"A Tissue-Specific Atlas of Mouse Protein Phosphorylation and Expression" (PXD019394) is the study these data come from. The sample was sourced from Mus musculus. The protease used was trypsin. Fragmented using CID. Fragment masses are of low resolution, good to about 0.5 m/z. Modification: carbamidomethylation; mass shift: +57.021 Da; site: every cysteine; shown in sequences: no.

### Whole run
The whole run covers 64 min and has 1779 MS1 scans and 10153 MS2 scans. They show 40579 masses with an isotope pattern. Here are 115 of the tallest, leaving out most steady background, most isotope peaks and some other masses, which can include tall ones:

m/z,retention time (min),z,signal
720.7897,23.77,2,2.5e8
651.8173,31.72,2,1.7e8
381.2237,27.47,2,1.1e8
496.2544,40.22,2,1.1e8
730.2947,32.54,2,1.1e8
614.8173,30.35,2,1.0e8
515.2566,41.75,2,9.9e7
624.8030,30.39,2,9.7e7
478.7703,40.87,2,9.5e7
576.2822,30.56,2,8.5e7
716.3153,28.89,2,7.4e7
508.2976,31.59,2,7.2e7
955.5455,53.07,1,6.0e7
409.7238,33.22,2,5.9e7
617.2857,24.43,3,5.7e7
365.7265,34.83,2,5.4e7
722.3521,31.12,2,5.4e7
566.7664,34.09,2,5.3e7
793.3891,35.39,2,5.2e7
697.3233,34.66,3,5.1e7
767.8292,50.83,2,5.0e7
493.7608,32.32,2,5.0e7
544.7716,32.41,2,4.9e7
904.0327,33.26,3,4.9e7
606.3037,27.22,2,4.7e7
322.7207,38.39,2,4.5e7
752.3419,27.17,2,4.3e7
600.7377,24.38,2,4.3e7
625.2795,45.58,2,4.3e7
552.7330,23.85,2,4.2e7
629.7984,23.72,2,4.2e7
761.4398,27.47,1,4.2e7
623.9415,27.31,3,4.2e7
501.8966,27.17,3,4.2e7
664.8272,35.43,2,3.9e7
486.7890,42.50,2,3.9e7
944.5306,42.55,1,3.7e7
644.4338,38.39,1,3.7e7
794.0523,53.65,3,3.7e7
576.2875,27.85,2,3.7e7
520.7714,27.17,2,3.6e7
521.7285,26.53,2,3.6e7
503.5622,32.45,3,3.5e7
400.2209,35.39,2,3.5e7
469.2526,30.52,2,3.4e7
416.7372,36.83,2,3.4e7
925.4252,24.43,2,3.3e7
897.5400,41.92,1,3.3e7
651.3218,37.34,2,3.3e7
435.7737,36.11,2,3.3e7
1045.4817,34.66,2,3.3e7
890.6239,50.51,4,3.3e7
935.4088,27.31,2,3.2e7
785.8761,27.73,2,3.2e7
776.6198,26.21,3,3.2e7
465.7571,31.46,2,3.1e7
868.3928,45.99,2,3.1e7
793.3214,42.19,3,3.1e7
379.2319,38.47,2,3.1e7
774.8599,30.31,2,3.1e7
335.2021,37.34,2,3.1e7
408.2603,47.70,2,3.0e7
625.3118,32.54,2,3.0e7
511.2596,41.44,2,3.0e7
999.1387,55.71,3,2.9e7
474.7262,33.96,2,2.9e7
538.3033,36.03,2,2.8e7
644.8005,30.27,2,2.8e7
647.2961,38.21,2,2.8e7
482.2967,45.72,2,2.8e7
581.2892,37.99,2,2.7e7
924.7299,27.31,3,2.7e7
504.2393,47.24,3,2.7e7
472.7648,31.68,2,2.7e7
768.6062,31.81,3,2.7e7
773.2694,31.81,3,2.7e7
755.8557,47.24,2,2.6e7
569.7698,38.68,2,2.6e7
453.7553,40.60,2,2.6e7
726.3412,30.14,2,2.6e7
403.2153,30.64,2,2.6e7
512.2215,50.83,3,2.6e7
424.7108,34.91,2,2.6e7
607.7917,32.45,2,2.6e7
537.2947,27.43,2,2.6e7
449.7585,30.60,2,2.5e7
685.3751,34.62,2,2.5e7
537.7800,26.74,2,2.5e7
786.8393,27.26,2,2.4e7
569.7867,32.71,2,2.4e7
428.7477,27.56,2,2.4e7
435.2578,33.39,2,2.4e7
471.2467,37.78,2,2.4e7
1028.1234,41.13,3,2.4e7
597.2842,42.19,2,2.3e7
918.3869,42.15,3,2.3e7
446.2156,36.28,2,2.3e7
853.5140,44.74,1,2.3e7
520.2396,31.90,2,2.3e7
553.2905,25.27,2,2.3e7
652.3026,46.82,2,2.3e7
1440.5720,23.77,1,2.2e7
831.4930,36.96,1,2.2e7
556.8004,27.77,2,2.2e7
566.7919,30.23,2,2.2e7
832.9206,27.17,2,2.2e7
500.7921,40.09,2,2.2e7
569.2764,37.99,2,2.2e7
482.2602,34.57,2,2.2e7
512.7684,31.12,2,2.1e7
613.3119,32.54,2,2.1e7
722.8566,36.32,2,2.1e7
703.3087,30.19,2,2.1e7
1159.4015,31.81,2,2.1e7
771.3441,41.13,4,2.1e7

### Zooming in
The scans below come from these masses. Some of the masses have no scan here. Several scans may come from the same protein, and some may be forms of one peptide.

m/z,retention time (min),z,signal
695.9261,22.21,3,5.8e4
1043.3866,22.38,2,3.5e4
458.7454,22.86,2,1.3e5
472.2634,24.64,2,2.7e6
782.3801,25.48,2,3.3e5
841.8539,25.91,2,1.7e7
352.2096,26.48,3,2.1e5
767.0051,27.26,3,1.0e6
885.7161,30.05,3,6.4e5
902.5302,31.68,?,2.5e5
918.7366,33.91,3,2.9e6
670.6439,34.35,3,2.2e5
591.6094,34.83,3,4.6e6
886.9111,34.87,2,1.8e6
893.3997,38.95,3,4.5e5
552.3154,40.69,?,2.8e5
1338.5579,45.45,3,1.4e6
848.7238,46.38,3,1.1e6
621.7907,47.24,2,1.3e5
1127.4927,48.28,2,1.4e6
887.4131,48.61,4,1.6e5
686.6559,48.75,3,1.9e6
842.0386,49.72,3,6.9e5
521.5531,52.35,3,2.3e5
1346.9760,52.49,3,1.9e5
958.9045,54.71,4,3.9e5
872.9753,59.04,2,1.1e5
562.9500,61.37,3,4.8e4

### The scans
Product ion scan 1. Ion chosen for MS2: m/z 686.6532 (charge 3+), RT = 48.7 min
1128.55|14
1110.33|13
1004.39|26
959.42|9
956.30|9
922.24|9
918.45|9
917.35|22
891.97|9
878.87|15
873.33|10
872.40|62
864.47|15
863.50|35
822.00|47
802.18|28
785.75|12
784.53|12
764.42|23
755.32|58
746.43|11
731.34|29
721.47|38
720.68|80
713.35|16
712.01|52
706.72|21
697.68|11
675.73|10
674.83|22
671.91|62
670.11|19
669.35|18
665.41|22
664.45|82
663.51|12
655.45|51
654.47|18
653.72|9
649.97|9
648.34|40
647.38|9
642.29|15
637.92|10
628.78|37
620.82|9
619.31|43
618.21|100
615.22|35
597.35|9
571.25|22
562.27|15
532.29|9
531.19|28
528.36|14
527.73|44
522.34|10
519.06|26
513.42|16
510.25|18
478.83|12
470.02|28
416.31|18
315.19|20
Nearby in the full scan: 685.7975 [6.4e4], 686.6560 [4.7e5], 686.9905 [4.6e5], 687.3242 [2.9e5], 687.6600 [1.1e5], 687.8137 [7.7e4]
Peak identities: y6 at 618.21; b12++ at 664.45; b13++ at 720.68; b13-H3PO4++ at 671.91; b16++ at 872.40; b14-H2O++ at 755.32; b12-H2O++ at 655.45; b15++ at 822.00; b9++ at 527.73; y6 isotope at 619.31; b11++ at 628.78; b16-H2O++ at 863.50; b12-H3PO4++ at 615.22; y7 at 731.34; y5 at 531.19; y10 at 1004.39; b14++ at 764.42; y9 at 917.35; b10++ at 571.25; y13++ at 706.72; y3 at 315.19; y4 at 416.31; y7-H2O at 713.35; b10-H2O++ at 562.27; b9-H3PO4++ at 478.83; b10-H3PO4++ at 522.34; y9 isotope at 918.45; y5 isotope at 532.29; b18++ at 956.30
Proposed sequence: TRPGSFQS(+79.97)LSDALSDTPAK, 45%; T(+79.97)RPGSFQSLSDALSDTPAK, 30%; TRPGS(+79.97)FQSLSDALSDTPAK, 25%

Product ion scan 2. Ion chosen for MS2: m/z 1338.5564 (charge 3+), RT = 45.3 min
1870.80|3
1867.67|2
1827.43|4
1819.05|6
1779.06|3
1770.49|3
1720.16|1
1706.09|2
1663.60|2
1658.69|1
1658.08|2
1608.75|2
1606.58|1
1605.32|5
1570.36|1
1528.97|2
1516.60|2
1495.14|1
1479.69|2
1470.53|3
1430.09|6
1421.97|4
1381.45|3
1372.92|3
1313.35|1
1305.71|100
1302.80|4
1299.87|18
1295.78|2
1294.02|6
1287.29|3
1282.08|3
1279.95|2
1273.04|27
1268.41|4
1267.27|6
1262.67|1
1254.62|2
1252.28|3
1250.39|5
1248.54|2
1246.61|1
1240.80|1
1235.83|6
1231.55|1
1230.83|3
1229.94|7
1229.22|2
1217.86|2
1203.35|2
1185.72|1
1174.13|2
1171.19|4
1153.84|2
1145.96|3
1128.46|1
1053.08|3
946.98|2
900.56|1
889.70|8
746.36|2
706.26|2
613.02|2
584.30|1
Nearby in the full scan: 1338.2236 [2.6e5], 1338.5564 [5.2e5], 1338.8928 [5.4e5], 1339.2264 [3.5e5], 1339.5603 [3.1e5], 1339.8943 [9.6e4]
Peak identities: prec-H3PO4+++ at 1305.71; b33++ at 1819.05; b30-H3PO4++ at 1605.32; b34-H3PO4++ at 1827.43; b35-H3PO4++ at 1870.80; y24-H3PO4++ at 1282.08; b12-H3PO4 at 1254.62
Proposed sequence: LPSSTDKEVVDT(+79.97)LSNGS(+79.97)ETDGDDTPRDISDMTPDSR selected as M+1, 15%; LPSSTDKEVVDT(+79.97)LSNGSET(+79.97)DGDDTPRDISDMTPDSR selected as M+1, 10%; LPSSTDKEVVDTLS(+79.97)N(+0.98)GS(+79.97)ETDGDDTPRDISDMTPDSR, 10%; LPSSTDKEVVDT(+79.97)LSNGSETDGDDT(+79.97)PRDISDMTPDSR selected as M+1, 10%

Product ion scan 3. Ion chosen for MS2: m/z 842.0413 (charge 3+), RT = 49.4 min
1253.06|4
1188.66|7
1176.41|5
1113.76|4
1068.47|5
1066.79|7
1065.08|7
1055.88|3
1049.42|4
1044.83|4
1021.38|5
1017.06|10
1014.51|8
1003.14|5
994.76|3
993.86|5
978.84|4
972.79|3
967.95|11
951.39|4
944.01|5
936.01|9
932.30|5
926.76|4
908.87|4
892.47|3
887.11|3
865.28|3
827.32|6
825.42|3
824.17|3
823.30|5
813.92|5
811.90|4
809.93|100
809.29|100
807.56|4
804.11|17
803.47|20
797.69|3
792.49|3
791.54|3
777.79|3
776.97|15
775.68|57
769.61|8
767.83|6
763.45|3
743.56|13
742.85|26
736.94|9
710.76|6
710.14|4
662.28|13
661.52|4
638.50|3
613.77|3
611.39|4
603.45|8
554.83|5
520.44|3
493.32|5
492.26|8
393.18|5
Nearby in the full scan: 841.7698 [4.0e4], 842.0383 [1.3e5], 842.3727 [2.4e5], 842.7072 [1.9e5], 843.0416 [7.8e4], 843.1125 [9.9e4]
Peak identities: prec-H3PO4+++ at 809.29; y19+++ at 775.68; y6 at 662.28; b17-H3PO4++ at 967.95; b17++ at 1017.06; y4 at 492.26; y18-H3PO4++ at 1065.08; b13-H3PO4++ at 767.83; y9 at 1021.38; y3 at 393.18; y16-H3PO4++ at 944.01; b10++ at 611.39; y17++ at 1049.42; y8 at 892.47
Proposed sequence: SLPELDRDKS(+79.97)DS(+79.97)ETEGLVFAR, 75%; S(+79.97)LPELDRDKSDS(+79.97)ETEGLVFAR, 15%; S(+79.97)LPELDRDKS(+79.97)DSETEGLVFAR, 5%

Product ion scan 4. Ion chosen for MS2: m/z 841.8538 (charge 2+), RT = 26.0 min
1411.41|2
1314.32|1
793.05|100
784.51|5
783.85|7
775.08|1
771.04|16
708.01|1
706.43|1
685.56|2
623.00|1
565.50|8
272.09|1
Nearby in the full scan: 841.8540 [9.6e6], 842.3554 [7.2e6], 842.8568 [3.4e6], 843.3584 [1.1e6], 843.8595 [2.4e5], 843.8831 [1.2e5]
Peak identities: prec-H3PO4++ at 793.05; b8-H3PO4 at 771.04; y9++ at 565.50
Proposed sequence: LGTS(+79.97)DGEEERQEPR, 70%; LGT(+79.97)SDGEEERQEPR, 25%

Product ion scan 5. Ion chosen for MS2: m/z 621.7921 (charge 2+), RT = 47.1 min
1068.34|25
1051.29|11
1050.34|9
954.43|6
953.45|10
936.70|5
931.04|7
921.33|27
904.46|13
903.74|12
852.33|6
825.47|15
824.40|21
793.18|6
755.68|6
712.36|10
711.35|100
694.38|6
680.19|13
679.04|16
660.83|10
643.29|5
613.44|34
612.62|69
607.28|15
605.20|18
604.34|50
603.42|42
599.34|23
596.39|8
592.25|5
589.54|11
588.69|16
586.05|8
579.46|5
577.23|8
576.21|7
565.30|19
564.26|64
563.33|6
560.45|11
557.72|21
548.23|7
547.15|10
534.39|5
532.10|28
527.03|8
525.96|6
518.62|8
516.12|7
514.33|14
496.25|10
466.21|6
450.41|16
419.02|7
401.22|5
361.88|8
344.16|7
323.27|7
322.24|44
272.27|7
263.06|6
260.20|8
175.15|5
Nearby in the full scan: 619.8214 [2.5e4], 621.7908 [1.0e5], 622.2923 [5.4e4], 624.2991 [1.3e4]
Peak identities: y5 at 711.35; prec-H2O++ at 612.62; y4 at 564.26; y2 at 322.24; b5 at 532.10; b8 at 921.33; b9 or y8 at 1068.34; y6 at 824.40; y4 isotope at 565.30; b6 at 679.04; y3 at 450.41; b8-NH3 at 904.46; b9-NH3 or y8-NH3 at 1051.29; y4-NH3 at 547.15; y7 at 953.45; y5 isotope at 712.36; b9-H2O or y8-H2O at 1050.34; b4 at 419.02; b7 at 793.18; y7 isotope at 954.43; y5-NH3 at 694.38; b4-H2O at 401.22
Proposed sequence: SSDELFNQFR, 99%

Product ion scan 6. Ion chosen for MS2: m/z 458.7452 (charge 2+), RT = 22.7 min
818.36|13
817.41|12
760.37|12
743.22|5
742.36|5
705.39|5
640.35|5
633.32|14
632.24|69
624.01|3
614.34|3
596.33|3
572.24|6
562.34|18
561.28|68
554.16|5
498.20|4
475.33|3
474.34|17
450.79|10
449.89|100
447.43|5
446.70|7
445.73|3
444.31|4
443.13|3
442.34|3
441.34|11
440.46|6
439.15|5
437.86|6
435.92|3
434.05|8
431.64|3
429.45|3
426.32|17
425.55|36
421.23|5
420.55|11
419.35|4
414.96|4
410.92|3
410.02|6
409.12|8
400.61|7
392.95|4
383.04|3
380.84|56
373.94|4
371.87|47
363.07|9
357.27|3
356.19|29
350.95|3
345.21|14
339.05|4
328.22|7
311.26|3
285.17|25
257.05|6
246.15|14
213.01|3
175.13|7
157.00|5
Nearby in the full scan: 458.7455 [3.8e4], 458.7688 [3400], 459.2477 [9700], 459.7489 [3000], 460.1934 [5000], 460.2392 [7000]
Peak identities: prec-H2O++ at 449.89; y6 at 632.24; y5 at 561.28; y7++ at 380.84; y7-H2O++ at 371.87; b4 at 356.19; b3 at 285.17; y5 isotope at 562.34; y4 at 474.34; y6 isotope at 633.32; y2 at 246.15; y3 at 345.21; y7 at 760.37; y8 at 817.41; y8++ at 409.12; y1 at 175.13; b6 at 572.24; b6-H2O at 554.16; b5 at 443.13; y6-H2O at 614.34; b4 isotope at 357.27; y4 isotope at 475.33
Proposed sequence: VGQASEVAR, 99%

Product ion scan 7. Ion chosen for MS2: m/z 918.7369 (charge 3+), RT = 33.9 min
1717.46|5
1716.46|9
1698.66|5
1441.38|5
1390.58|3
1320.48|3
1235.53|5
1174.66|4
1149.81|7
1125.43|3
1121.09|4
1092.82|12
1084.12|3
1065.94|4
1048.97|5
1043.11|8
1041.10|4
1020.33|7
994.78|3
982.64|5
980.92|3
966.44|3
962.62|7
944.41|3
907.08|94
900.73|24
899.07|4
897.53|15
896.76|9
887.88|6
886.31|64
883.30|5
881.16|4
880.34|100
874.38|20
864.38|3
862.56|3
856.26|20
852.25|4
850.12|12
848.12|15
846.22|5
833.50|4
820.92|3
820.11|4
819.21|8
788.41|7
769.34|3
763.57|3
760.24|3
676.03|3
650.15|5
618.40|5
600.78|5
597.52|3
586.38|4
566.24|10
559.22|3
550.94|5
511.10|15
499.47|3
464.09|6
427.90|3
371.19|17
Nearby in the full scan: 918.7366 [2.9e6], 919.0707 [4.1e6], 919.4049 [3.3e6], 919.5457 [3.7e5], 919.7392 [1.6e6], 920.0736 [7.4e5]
Peak identities: prec-H3PO4+++ at 886.31; y3 at 371.19; y16-H3PO4++ or y15++ at 848.12; y8++ at 511.10; y19++ at 1092.82; y15+++ at 566.24; y16++ at 896.76; y8 at 1020.33; y10++ at 618.40; y18++ at 1048.97; b9-H3PO4 at 864.38; y4 at 499.47; y13++ at 769.34; b9-H2O at 944.41
Proposed sequence: EGASLLSHS(+79.97)PGTSSQSQPCS(+79.97)PKPVR, 65%; EGASLLS(+79.97)HSPGTSSQSQPCS(+79.97)PKPVR, 15%; EGAS(+79.97)LLSHSPGTSSQSQPCS(+79.97)PKPVR, 5%

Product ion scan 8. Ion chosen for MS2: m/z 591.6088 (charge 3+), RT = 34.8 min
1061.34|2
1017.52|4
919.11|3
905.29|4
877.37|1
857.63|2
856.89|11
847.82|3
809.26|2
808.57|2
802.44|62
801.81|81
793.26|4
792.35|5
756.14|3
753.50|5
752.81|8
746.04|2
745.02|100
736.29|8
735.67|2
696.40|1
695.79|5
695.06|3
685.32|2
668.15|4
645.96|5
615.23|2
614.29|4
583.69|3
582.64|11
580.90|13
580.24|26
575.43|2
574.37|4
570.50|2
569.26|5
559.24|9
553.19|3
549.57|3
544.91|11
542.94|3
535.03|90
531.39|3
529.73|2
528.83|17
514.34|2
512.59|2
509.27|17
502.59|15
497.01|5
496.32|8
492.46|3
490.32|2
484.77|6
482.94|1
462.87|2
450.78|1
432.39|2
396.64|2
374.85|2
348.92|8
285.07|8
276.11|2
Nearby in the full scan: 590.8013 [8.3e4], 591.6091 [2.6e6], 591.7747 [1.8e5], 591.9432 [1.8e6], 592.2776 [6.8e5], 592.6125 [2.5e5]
Peak identities: y14++ at 745.02; y15+++ at 535.03; y15++ at 801.81; y11++ at 580.24; y9++ at 509.27; y15-H3PO4+++ at 502.59; b13-H3PO4++ at 582.64; y10++ at 544.91; prec-H3PO4+++ at 559.24; y15-H3PO4++ at 752.81; b3 at 285.07; y12++ at 645.96; y9 at 1017.52; b6 at 614.29; y11-H3PO4++ at 531.39; b7 at 685.32
Proposed sequence: AVNPTMAAPGS(+79.97)PSLSHR, 95%

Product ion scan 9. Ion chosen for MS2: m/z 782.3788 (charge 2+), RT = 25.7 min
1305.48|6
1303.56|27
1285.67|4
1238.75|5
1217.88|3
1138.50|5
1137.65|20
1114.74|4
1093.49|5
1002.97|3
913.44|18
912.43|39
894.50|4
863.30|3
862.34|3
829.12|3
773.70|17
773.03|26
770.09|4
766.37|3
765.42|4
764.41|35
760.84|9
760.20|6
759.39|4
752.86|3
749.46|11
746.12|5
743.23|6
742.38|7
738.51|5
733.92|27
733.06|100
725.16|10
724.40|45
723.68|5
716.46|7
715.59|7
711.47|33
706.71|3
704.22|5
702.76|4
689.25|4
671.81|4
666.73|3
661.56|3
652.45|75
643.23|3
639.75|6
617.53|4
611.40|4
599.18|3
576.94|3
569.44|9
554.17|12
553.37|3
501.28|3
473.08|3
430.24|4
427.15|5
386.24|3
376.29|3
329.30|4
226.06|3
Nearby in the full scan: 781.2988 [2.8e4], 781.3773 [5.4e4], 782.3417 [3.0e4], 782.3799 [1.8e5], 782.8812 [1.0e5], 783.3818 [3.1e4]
Peak identities: prec-H3PO4++ at 733.06; b6 at 652.45; y9 at 912.43; y11 or b12-H3PO4 at 1137.65; y9 isotope at 913.44; prec-H2O++ at 773.70; b6-H3PO4 at 554.17; b7 at 749.46; y11++ or b12-H3PO4++ at 569.44; y7 at 716.46; b4 at 427.15; y12 at 1238.75; y4 at 430.24; y9-H2O at 894.50; y5 at 501.28
Proposed sequence: S(+79.97)GTTPKPVTNATPGR, 40%; SGT(+79.97)TPKPVTNATPGR, 30%; SGTT(+79.97)PKPVTNATPGR, 25%

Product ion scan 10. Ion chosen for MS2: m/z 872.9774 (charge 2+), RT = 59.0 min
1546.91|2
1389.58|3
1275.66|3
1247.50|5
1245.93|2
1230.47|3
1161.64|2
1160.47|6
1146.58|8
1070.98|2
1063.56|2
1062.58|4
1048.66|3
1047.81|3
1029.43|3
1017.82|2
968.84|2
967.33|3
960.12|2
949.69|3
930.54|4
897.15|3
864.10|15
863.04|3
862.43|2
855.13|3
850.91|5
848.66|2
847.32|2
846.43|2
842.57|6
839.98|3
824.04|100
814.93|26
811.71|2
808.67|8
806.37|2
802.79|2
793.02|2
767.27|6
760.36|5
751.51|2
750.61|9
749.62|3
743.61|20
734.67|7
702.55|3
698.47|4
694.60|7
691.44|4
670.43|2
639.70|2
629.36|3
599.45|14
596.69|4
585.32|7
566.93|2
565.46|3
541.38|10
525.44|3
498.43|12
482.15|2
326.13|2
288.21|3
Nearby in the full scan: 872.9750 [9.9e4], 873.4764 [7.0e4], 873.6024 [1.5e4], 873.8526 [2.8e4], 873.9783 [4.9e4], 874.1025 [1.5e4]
Peak identities: prec-H3PO4++ at 824.04; y13++ at 743.61; prec-H2O++ at 864.10; y5 at 599.45; y4 at 498.43; b10 at 1146.58; b5 at 585.32; b7-H3PO4 at 767.27; b11 at 1247.50; b6 at 698.47; y10-H3PO4 at 1062.58; b10-H3PO4 at 1048.66; y11 at 1275.66; y9-H3PO4 at 949.69; b11-NH3 at 1230.47; y2 at 288.21; y9-H2O at 1029.43; y10-H3PO4 isotope at 1063.56
Proposed sequence: KMPLDLS(+79.97)PLATPIIR, 99%

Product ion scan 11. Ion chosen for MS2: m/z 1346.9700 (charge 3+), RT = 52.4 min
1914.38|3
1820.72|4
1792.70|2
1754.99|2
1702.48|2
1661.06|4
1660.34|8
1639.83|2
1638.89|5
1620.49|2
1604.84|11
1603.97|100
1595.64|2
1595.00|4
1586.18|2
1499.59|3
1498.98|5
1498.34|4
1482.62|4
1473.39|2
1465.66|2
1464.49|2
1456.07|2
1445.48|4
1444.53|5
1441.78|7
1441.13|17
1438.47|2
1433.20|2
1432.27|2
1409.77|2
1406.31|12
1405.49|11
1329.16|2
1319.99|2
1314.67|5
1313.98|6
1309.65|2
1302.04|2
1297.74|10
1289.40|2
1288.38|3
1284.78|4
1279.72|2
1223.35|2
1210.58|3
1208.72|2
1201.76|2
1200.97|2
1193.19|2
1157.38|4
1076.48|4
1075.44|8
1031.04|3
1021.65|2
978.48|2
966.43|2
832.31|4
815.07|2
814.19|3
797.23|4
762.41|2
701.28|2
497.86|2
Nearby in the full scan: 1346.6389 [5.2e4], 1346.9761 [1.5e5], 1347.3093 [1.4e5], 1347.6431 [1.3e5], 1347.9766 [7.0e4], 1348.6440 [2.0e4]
Peak identities: y30++ at 1603.97; y26++ at 1406.31; b24++ at 1297.74; y31++ at 1660.34; y10 at 1075.44; y27++ at 1441.78; y24++ at 1313.98; y28++ at 1498.98; b28++ at 1482.62; b8 at 832.31; b11 at 1157.38; y10 isotope at 1076.48; y19++ at 1031.04; b12-H2O at 1210.58; b8-H2O at 814.19; y18++ at 966.43; y7 at 762.41; y9 at 978.48; y33++ at 1754.99; b8-H2O isotope at 815.07
Proposed sequence: AAEQMSTLPIDAPSPLENLEQKETPGSQ(+0.98)PSEPCSGVSR, 40%; AAEQMSTLPIDAPSPLENLEQKETPGSQPSEPCSGVSR selected as M+1, 20%; AAEQMSTLPIDAPSPLENLEQ(+0.98)KETPGSQPSEPCSGVSR, 20%

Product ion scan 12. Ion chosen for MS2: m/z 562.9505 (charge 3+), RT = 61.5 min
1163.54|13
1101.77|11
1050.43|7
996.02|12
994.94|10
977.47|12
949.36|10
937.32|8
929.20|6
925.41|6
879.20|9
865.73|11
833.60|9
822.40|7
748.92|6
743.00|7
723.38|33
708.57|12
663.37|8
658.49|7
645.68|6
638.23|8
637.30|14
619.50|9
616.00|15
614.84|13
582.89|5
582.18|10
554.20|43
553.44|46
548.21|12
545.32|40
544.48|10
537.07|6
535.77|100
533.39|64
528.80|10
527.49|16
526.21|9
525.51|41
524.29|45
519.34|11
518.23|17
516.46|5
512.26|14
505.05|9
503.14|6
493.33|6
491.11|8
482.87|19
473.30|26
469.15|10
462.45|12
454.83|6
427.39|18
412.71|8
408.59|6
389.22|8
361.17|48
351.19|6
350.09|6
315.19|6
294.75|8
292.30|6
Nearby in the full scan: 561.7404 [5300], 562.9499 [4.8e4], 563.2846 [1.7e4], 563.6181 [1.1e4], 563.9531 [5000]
Peak identities: b11-H3PO4++ at 533.39; y2 at 361.17; y3 at 524.29; b7 at 723.38; y7++ at 482.87; y4 at 637.30; b12-H3PO4++ at 614.84; b11 at 1163.54; y9++ or b11++ at 582.18; b9++ at 469.15; b10++ or b6-H3PO4 at 526.21; b9 at 937.32; b10 at 1050.43; b8 at 822.40
Proposed sequence: RGSGS(+79.97)VVVDLLYWR, 60%; RGS(+79.97)GSVVVDLLYWR, 40%

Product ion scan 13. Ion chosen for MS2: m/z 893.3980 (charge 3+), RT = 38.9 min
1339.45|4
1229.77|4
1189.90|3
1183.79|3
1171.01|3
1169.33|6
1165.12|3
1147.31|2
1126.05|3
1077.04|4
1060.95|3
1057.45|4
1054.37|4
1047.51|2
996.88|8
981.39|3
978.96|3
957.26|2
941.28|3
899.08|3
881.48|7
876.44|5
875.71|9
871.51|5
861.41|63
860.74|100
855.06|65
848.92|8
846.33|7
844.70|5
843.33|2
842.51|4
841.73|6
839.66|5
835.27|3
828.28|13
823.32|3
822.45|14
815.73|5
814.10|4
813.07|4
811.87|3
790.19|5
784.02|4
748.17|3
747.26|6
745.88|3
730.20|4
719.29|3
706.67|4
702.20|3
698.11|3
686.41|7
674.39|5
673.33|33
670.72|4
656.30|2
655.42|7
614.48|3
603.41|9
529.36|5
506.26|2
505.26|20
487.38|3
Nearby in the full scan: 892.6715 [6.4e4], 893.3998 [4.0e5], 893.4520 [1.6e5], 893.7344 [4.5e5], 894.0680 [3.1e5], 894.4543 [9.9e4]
Peak identities: prec-H3PO4+++ at 860.74; y23+++ at 822.45; y6 at 603.41; b6 at 686.41; y8 at 871.51; y10 at 1057.45; y12 at 1339.45
Proposed sequence: ITVEKDPDSALGIS(+79.97)DGETS(+79.97)PSSKGK, 75%; ITVEKDPDSALGIS(+79.97)DGET(+79.97)SPSSKGK, 10%; ITVEKDPDS(+79.97)ALGISDGETS(+79.97)PSSKGK, 5%

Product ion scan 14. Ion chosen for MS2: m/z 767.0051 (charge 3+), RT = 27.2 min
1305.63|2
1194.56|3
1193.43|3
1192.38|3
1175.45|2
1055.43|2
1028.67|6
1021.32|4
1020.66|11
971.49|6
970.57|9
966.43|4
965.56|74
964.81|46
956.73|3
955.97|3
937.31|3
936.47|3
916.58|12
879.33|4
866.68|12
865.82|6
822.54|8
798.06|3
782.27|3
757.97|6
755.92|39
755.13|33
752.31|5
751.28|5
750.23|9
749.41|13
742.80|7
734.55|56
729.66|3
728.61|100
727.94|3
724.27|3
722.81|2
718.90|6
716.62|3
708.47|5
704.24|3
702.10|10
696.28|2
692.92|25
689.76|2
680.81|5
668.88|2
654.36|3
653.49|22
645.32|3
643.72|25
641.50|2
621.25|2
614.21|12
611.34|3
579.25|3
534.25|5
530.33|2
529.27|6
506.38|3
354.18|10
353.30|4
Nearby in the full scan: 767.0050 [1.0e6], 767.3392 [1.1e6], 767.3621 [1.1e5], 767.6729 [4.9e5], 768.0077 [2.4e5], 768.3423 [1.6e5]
Peak identities: prec-H3PO4+++ at 734.55; y18++ at 964.81; y6 at 755.13; y18+++ or y13-H3PO4++ at 643.72; y13++ at 692.92; y17++ at 916.58; y11++ at 614.21; b17++ at 866.68; b3-NH3 at 354.18; y15++ at 822.54; y16++ at 865.82; b14++ at 708.47; b12++ at 621.25; b10-H2O at 1055.43
Proposed sequence: QNQPTSCVSAPASSETSRS(+79.97)PK, 75%; QNQPTSCVSAPASSETS(+79.97)RSPK, 15%

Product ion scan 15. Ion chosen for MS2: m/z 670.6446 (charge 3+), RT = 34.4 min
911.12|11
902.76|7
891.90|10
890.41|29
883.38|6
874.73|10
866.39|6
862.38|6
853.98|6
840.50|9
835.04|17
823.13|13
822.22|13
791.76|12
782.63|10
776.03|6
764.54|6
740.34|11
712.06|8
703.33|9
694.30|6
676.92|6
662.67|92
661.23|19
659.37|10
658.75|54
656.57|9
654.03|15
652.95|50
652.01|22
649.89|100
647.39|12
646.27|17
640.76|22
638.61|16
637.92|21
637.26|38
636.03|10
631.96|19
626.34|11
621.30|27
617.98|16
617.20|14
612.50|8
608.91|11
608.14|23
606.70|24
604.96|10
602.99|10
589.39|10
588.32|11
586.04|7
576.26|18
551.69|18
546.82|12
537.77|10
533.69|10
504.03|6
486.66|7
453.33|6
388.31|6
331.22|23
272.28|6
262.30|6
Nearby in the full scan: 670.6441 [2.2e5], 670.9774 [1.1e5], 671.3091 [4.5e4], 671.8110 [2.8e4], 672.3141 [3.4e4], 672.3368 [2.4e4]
Peak identities: b14-H3PO4++ at 662.67; y9 at 890.41; y3 at 331.22; b13++ at 661.23; b18-H3PO4++ at 835.04; b12++ at 617.98; y6 at 588.32; b15++ at 740.34; b17++ at 840.50; b14++ at 712.06; b13-H3PO4++ at 612.50; b19-H3PO4++ at 883.38; y17-H2O++ at 853.98; b4 at 453.33; y18-H3PO4++ at 862.38
Proposed sequence: STPS(+79.97)HGSVSSLNSTGSLSPK, 30%; ST(+79.97)PSHGSVSSLNSTGSLSPK, 25%; STPSHGSVSS(+79.97)LNSTGSLSPK, 15%; S(+79.97)TPSHGSVSSLNSTGSLSPK, 15%

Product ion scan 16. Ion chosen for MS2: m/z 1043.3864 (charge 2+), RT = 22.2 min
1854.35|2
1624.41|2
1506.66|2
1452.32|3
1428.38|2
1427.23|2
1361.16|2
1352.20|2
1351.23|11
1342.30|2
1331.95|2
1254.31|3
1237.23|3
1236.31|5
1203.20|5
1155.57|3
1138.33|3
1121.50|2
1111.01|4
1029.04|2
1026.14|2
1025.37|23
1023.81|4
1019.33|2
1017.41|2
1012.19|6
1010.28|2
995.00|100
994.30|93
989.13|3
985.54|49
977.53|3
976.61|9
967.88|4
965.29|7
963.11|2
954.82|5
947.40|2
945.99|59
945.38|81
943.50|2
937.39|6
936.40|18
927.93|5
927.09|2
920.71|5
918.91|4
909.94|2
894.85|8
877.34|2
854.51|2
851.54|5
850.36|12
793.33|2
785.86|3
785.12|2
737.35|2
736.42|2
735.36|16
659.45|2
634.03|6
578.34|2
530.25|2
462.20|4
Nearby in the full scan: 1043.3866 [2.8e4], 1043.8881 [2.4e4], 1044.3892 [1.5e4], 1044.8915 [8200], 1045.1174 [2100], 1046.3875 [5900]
Peak identities: prec-H3PO4++ at 994.30; y7 at 735.36; y8 at 850.36; b12 at 1351.23; y17-H3PO4++ at 894.85; y9 at 965.29; y6 at 634.03; b11 at 1236.31; y8 isotope at 851.54; y11 at 1203.20; y4 at 462.20; b11 isotope at 1237.23; b11-H3PO4 at 1138.33; b13 at 1452.32; y13 at 1427.23; b5 at 530.25; b10 at 1121.50; b8-H3PO4 at 785.12; y13 isotope at 1428.38; b15 at 1624.41; y7 isotope at 736.42
Proposed sequence: AKTTQEGS(+79.97)S(+79.97)ADDTGDTEGR, 95%

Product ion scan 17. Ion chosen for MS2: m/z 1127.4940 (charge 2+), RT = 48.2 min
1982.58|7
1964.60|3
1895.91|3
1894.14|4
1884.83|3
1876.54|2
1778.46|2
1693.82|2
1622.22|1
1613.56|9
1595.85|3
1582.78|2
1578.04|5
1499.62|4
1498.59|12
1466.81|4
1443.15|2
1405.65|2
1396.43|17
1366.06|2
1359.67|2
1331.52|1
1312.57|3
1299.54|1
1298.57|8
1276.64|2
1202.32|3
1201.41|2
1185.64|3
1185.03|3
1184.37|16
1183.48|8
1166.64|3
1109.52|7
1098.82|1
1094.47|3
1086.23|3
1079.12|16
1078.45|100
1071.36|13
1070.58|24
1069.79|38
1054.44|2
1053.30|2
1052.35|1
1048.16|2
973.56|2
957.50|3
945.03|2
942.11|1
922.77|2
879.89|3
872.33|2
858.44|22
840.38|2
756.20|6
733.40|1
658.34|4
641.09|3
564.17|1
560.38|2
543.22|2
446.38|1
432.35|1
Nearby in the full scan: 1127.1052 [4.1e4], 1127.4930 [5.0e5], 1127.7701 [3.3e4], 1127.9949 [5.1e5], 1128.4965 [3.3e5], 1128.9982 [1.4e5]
Peak identities: prec-H3PO4++ at 1078.45; y8 at 858.44; b11 at 1396.43; b9 at 1184.37; y13 at 1498.59; y14 at 1613.56; b11-H3PO4 at 1298.57; y17 at 1982.58; b6 at 756.20; b6-H3PO4 at 658.34; y13 isotope at 1499.62; y12 at 1312.57; b5 at 641.09; y11-NH3 at 1166.64; y16 at 1895.91; y17-H3PO4 at 1884.83; b9-H3PO4 at 1086.23; y14-H2O at 1595.85; b8-H2O at 1053.30; y8-H2O at 840.38; b5-H3PO4 at 543.22; b8-H2O isotope at 1054.44; b11-H3PO4 isotope at 1299.54
Proposed sequence: RDSS(+79.97)DDWEIPDGQITVGQR, 60%; RDS(+79.97)SDDWEIPDGQITVGQR, 35%

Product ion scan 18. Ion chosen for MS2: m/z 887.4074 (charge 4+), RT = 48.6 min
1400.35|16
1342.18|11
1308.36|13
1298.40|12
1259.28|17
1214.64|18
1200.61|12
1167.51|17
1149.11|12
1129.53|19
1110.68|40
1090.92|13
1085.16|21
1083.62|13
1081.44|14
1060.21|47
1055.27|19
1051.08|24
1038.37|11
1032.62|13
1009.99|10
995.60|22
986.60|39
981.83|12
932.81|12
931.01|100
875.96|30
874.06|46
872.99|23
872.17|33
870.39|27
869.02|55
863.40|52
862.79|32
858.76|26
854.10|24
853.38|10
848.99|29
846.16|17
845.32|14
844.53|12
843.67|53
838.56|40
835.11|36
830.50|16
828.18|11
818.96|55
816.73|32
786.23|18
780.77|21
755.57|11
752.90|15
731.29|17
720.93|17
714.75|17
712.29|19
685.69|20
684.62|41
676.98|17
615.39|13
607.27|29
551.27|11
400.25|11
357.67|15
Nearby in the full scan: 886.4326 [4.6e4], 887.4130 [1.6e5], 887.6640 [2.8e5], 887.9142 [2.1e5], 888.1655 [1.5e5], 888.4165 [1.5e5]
Peak identities: y17++ at 931.01; y15++ at 818.96; b16++ at 843.67; prec-H3PO4++++ at 863.40; y19++ at 1060.21; y12++ at 684.62; y20++ at 1110.68; y24+++ or b17++ at 872.17; y18++ or b19-H2O++ at 995.60; b20++ at 1055.27; b12 or y22-H2O++ at 1214.64; y6 at 731.29; b8 at 846.16; y23++ at 1259.28; y21++ at 1167.51; b14++ at 714.75; b21-H2O++ at 1081.44; b21++ at 1090.92; b11++ at 551.27
Proposed sequence: HSGTS(+79.97)PQASPALLTEEGS(+79.97)PTAPTDPILKPEETK, 45%; HSGTSPQAS(+79.97)PALLTEEGS(+79.97)PTAPTDPILKPEETK, 20%; HS(+79.97)GTSPQASPALLTEEGS(+79.97)PTAPTDPILKPEETK, 10%; HSGT(+79.97)SPQASPALLTEEGS(+79.97)PTAPTDPILKPEETK, 5%

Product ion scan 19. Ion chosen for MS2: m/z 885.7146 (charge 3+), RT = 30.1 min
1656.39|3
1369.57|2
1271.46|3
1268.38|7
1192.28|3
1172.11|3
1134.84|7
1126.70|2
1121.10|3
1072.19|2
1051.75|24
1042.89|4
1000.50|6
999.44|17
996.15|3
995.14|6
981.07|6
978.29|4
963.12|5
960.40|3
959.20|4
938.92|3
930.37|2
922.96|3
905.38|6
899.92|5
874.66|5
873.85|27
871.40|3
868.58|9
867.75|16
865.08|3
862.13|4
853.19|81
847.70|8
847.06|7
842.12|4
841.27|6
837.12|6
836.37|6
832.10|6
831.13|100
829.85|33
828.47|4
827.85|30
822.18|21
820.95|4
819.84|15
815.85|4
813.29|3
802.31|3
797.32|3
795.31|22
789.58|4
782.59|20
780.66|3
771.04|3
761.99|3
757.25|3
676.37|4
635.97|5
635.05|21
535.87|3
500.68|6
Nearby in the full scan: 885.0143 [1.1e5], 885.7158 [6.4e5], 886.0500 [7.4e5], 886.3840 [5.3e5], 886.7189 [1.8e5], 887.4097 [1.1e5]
Peak identities: y17++ at 831.13; prec-H3PO4+++ at 853.19; y24+++ at 827.85; y21++ or b22-H3PO4++ at 1051.75; y24-H3PO4+++ or y23+++ at 795.31; y13++ at 635.05; y16++ at 782.59; y10 at 999.44; b16-H2O++ at 819.84; y10 isotope at 1000.50; b9-NH3 at 978.29; b17-H3PO4++ at 828.47; y8-H2O at 797.32
Proposed sequence: SSPDS(+79.97)PENTPPPTPTAPSSGSQHSGR, 60%; SS(+79.97)PDSPENTPPPTPTAPSSGSQHSGR, 15%; S(+79.97)SPDSPENTPPPTPTAPSSGSQHSGR, 5%

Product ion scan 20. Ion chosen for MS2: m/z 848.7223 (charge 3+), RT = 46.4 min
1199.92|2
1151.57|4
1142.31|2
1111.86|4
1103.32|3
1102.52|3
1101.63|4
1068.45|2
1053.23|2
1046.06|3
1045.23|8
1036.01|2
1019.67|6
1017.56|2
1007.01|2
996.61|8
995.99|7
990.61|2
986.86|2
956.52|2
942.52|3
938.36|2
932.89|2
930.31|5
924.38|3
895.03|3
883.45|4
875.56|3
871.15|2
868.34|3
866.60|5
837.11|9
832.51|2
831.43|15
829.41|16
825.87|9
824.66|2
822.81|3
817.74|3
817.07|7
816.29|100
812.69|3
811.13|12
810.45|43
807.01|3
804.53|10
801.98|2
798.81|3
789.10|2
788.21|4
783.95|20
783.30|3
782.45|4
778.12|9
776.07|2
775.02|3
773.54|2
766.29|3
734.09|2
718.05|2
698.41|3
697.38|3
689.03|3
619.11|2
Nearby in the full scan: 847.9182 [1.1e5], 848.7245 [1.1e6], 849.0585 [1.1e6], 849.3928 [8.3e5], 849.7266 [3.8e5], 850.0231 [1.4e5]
Peak identities: prec-H3PO4+++ at 816.29; y15++ at 829.41; b15++ at 831.43; y22+++ at 811.13; y22-H3PO4+++ at 778.12; b16-H3PO4++ at 825.87; b19++ at 1045.23; y9 at 996.61; b19-H3PO4++ at 995.99; y8 at 883.45; b15-H3PO4++ at 782.45; y6 at 697.38
Proposed sequence: NKS(+79.97)TSSAMGGS(+79.97)HQDLSVIQPIVK, 50%; NKST(+79.97)SSAMGGS(+79.97)HQDLSVIQPIVK, 15%; NKSTS(+79.97)SAMGGS(+79.97)HQDLSVIQPIVK, 15%; NKSTSS(+79.97)AMGGS(+79.97)HQDLSVIQPIVK, 10%

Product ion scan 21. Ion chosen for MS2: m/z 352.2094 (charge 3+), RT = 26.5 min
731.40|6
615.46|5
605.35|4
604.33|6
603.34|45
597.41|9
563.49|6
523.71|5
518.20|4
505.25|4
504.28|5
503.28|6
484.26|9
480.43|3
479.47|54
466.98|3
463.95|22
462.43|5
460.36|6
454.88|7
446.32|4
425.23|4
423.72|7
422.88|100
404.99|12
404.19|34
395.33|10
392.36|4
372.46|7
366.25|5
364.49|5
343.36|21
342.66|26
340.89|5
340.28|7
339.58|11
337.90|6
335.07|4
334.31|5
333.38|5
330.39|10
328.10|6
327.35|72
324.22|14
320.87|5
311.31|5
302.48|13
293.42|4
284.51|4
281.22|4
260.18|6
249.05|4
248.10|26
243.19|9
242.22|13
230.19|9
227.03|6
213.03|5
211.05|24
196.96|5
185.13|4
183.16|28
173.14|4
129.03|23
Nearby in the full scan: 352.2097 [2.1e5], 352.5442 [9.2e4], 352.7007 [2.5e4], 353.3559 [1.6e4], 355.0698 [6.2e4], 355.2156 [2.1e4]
Peak identities: y7++ at 422.88; y8++ at 479.47; y5 at 603.34; b7++ at 404.19; a2 at 183.16; y2 at 248.10; b2 at 211.05; y1-H2O at 129.03; b3 at 324.22; y5++ at 302.48; b6++ at 339.58; b7-H2O++ at 395.33; y2-H2O at 230.19; y6 at 731.40; y5 isotope at 604.33; y6++ at 366.25
Proposed sequence: PILKPEETK, 99%

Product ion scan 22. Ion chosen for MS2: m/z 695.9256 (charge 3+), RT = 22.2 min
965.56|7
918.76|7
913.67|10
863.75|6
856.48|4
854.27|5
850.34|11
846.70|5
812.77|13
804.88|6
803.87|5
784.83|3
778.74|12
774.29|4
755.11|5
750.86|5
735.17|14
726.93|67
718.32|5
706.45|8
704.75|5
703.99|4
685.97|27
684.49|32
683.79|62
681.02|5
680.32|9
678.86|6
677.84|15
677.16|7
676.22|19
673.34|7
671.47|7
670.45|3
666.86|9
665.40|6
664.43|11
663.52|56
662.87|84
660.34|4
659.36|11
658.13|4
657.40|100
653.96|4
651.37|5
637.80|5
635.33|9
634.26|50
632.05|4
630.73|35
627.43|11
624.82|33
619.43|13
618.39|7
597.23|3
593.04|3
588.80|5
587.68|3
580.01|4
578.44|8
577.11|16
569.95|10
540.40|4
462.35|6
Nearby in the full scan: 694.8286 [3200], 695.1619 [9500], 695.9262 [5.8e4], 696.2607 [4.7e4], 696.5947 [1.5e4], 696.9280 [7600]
Same neutral mass as scan 16, at another charge and at about the same time. Shared peaks include that scan's y6, y7 and y8.
Peak identities: prec-H3PO4+++ at 662.87; b13++ at 726.93; y6 at 634.26; y12++ at 685.97; b12++ at 676.22; y5 at 577.11; b13-H3PO4++ at 677.84; y7 at 735.17; b15++ at 812.77; y14++ at 778.74; b12-H3PO4++ at 627.43; y8 at 850.34; b6 at 659.36; b11-H3PO4++ at 569.95; y6 isotope at 635.33; b14-H3PO4++ at 706.45; b6 isotope at 660.34
Proposed sequence: AKTTQEGS(+79.97)S(+79.97)ADDTGDTEGR, 85%

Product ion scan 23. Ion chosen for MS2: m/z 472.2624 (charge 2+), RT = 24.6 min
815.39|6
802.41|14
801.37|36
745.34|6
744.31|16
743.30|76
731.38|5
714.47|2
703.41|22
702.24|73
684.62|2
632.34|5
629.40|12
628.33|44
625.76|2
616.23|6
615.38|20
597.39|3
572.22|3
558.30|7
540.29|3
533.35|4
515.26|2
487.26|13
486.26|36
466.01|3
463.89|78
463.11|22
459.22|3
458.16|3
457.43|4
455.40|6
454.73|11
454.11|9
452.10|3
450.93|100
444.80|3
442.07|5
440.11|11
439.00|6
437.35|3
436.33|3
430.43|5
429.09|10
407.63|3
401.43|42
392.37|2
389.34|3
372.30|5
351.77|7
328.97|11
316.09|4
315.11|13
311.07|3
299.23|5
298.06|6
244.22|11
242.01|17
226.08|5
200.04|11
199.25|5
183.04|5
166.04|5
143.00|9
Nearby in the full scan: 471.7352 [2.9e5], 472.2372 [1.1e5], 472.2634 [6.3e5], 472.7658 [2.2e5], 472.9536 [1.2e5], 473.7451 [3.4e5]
Peak identities: y7 at 702.24; y8++ at 401.43; y8 at 801.37; y5 at 486.26; prec-H2O++ at 463.11; y7 isotope at 703.41; y6 at 615.38; b2 at 242.01; y8 isotope at 802.41; y5 isotope at 487.26; b4-H2O at 440.11; y2 at 244.22; b3 at 328.97; y4 at 429.09; b1 at 143.00; y6 isotope at 616.23; y2-H2O at 226.08; y3 at 372.30; b6 at 572.22; b4 at 458.16; b3-H2O at 311.07; b5 at 515.26
Proposed sequence: (+43.01)-VVSEGGKPK, 80%

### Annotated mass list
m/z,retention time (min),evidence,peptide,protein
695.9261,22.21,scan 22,AKTTQEGS(+79.97)S(+79.97)ADDTGDTEGR,Atrx
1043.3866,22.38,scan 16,AKTTQEGS(+79.97)S(+79.97)ADDTGDTEGR,Atrx
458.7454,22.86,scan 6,VGQASEVAR,Cdc5l
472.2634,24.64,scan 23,(+43.01)-VVSEGGKPK (uncertain),"Hspa2, if the peptide is right"
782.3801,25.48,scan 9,S(+79.97)GTTPKPVTNATPGR (site uncertain),Cdc5l
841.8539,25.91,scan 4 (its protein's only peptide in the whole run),LGTS(+79.97)DGEEERQEPR (site uncertain),Trmt10a (rests on one peptide)
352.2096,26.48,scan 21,PILKPEETK,Lmtk2
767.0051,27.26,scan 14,QNQPTSCVSAPASSETSRS(+79.97)PK (site uncertain),Ranbp2
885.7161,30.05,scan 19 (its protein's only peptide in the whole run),SSPDS(+79.97)PENTPPPTPTAPSSGSQHSGR (site uncertain),Supt3 (rests on one peptide)
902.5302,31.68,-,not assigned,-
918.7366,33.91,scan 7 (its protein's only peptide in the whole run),EGASLLSHS(+79.97)PGTSSQSQPCS(+79.97)PKPVR (site uncertain),Pcif1 (rests on one peptide)
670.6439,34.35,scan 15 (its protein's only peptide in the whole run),STPS(+79.97)HGSVSSLNSTGSLSPK (site uncertain),Eps15l1 (rests on one peptide)
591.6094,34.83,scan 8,AVNPTMAAPGS(+79.97)PSLSHR,Tns1
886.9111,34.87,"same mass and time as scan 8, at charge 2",AVNPTMAAPGS(+79.97)PSLSHR,Tns1
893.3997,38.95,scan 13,ITVEKDPDSALGIS(+79.97)DGETS(+79.97)PSSKGK (site uncertain),Cobll1
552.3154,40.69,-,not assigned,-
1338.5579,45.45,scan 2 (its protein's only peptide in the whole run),LPSSTDKEVVDT(+79.97)LSNGS(+79.97)ETDGDDTPRDISDMTPDSR selected as M+1 (only a guess),"Trappc12, if the peptide is right (rests on one peptide)"
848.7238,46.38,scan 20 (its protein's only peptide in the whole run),NKS(+79.97)TSSAMGGS(+79.97)HQDLSVIQPIVK (site uncertain),Rab3ip (rests on one peptide)
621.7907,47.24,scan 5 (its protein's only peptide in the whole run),SSDELFNQFR,Brdt (rests on one peptide)
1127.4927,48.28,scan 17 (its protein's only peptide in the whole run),RDSS(+79.97)DDWEIPDGQITVGQR (site uncertain),Braf (rests on one peptide)
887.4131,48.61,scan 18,HSGTS(+79.97)PQASPALLTEEGS(+79.97)PTAPTDPILKPEETK (site uncertain),Lmtk2
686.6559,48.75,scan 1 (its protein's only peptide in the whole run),TRPGSFQS(+79.97)LSDALSDTPAK (site uncertain),Vipas39 (rests on one peptide)
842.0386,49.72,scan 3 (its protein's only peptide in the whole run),SLPELDRDKS(+79.97)DS(+79.97)ETEGLVFAR (site uncertain),Epb41l1 (rests on one peptide)
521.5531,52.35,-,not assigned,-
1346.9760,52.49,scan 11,AAEQMSTLPIDAPSPLENLEQKETPGSQ(+0.98)PSEPCSGVSR (only a guess),"Map4, if the peptide is right"
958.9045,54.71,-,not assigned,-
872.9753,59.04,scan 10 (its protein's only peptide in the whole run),KMPLDLS(+79.97)PLATPIIR,Atf2 (rests on one peptide)
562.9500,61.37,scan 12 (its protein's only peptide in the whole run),RGSGS(+79.97)VVVDLLYWR (site uncertain),Rtn4 (rests on one peptide)

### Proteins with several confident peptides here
- Scans 6 and 9: 2 peptides of Cell division cycle 5-like protein (Cdc5l, Q6A068). These scans cover residues 313-321 and 427-441 of its 802 residues.
- Scans 18 and 21: 2 peptides of Serine/threonine-protein kinase LMTK2 (Lmtk2, Q3TYD6). These scans cover residues 780-812 of its 1471 residues.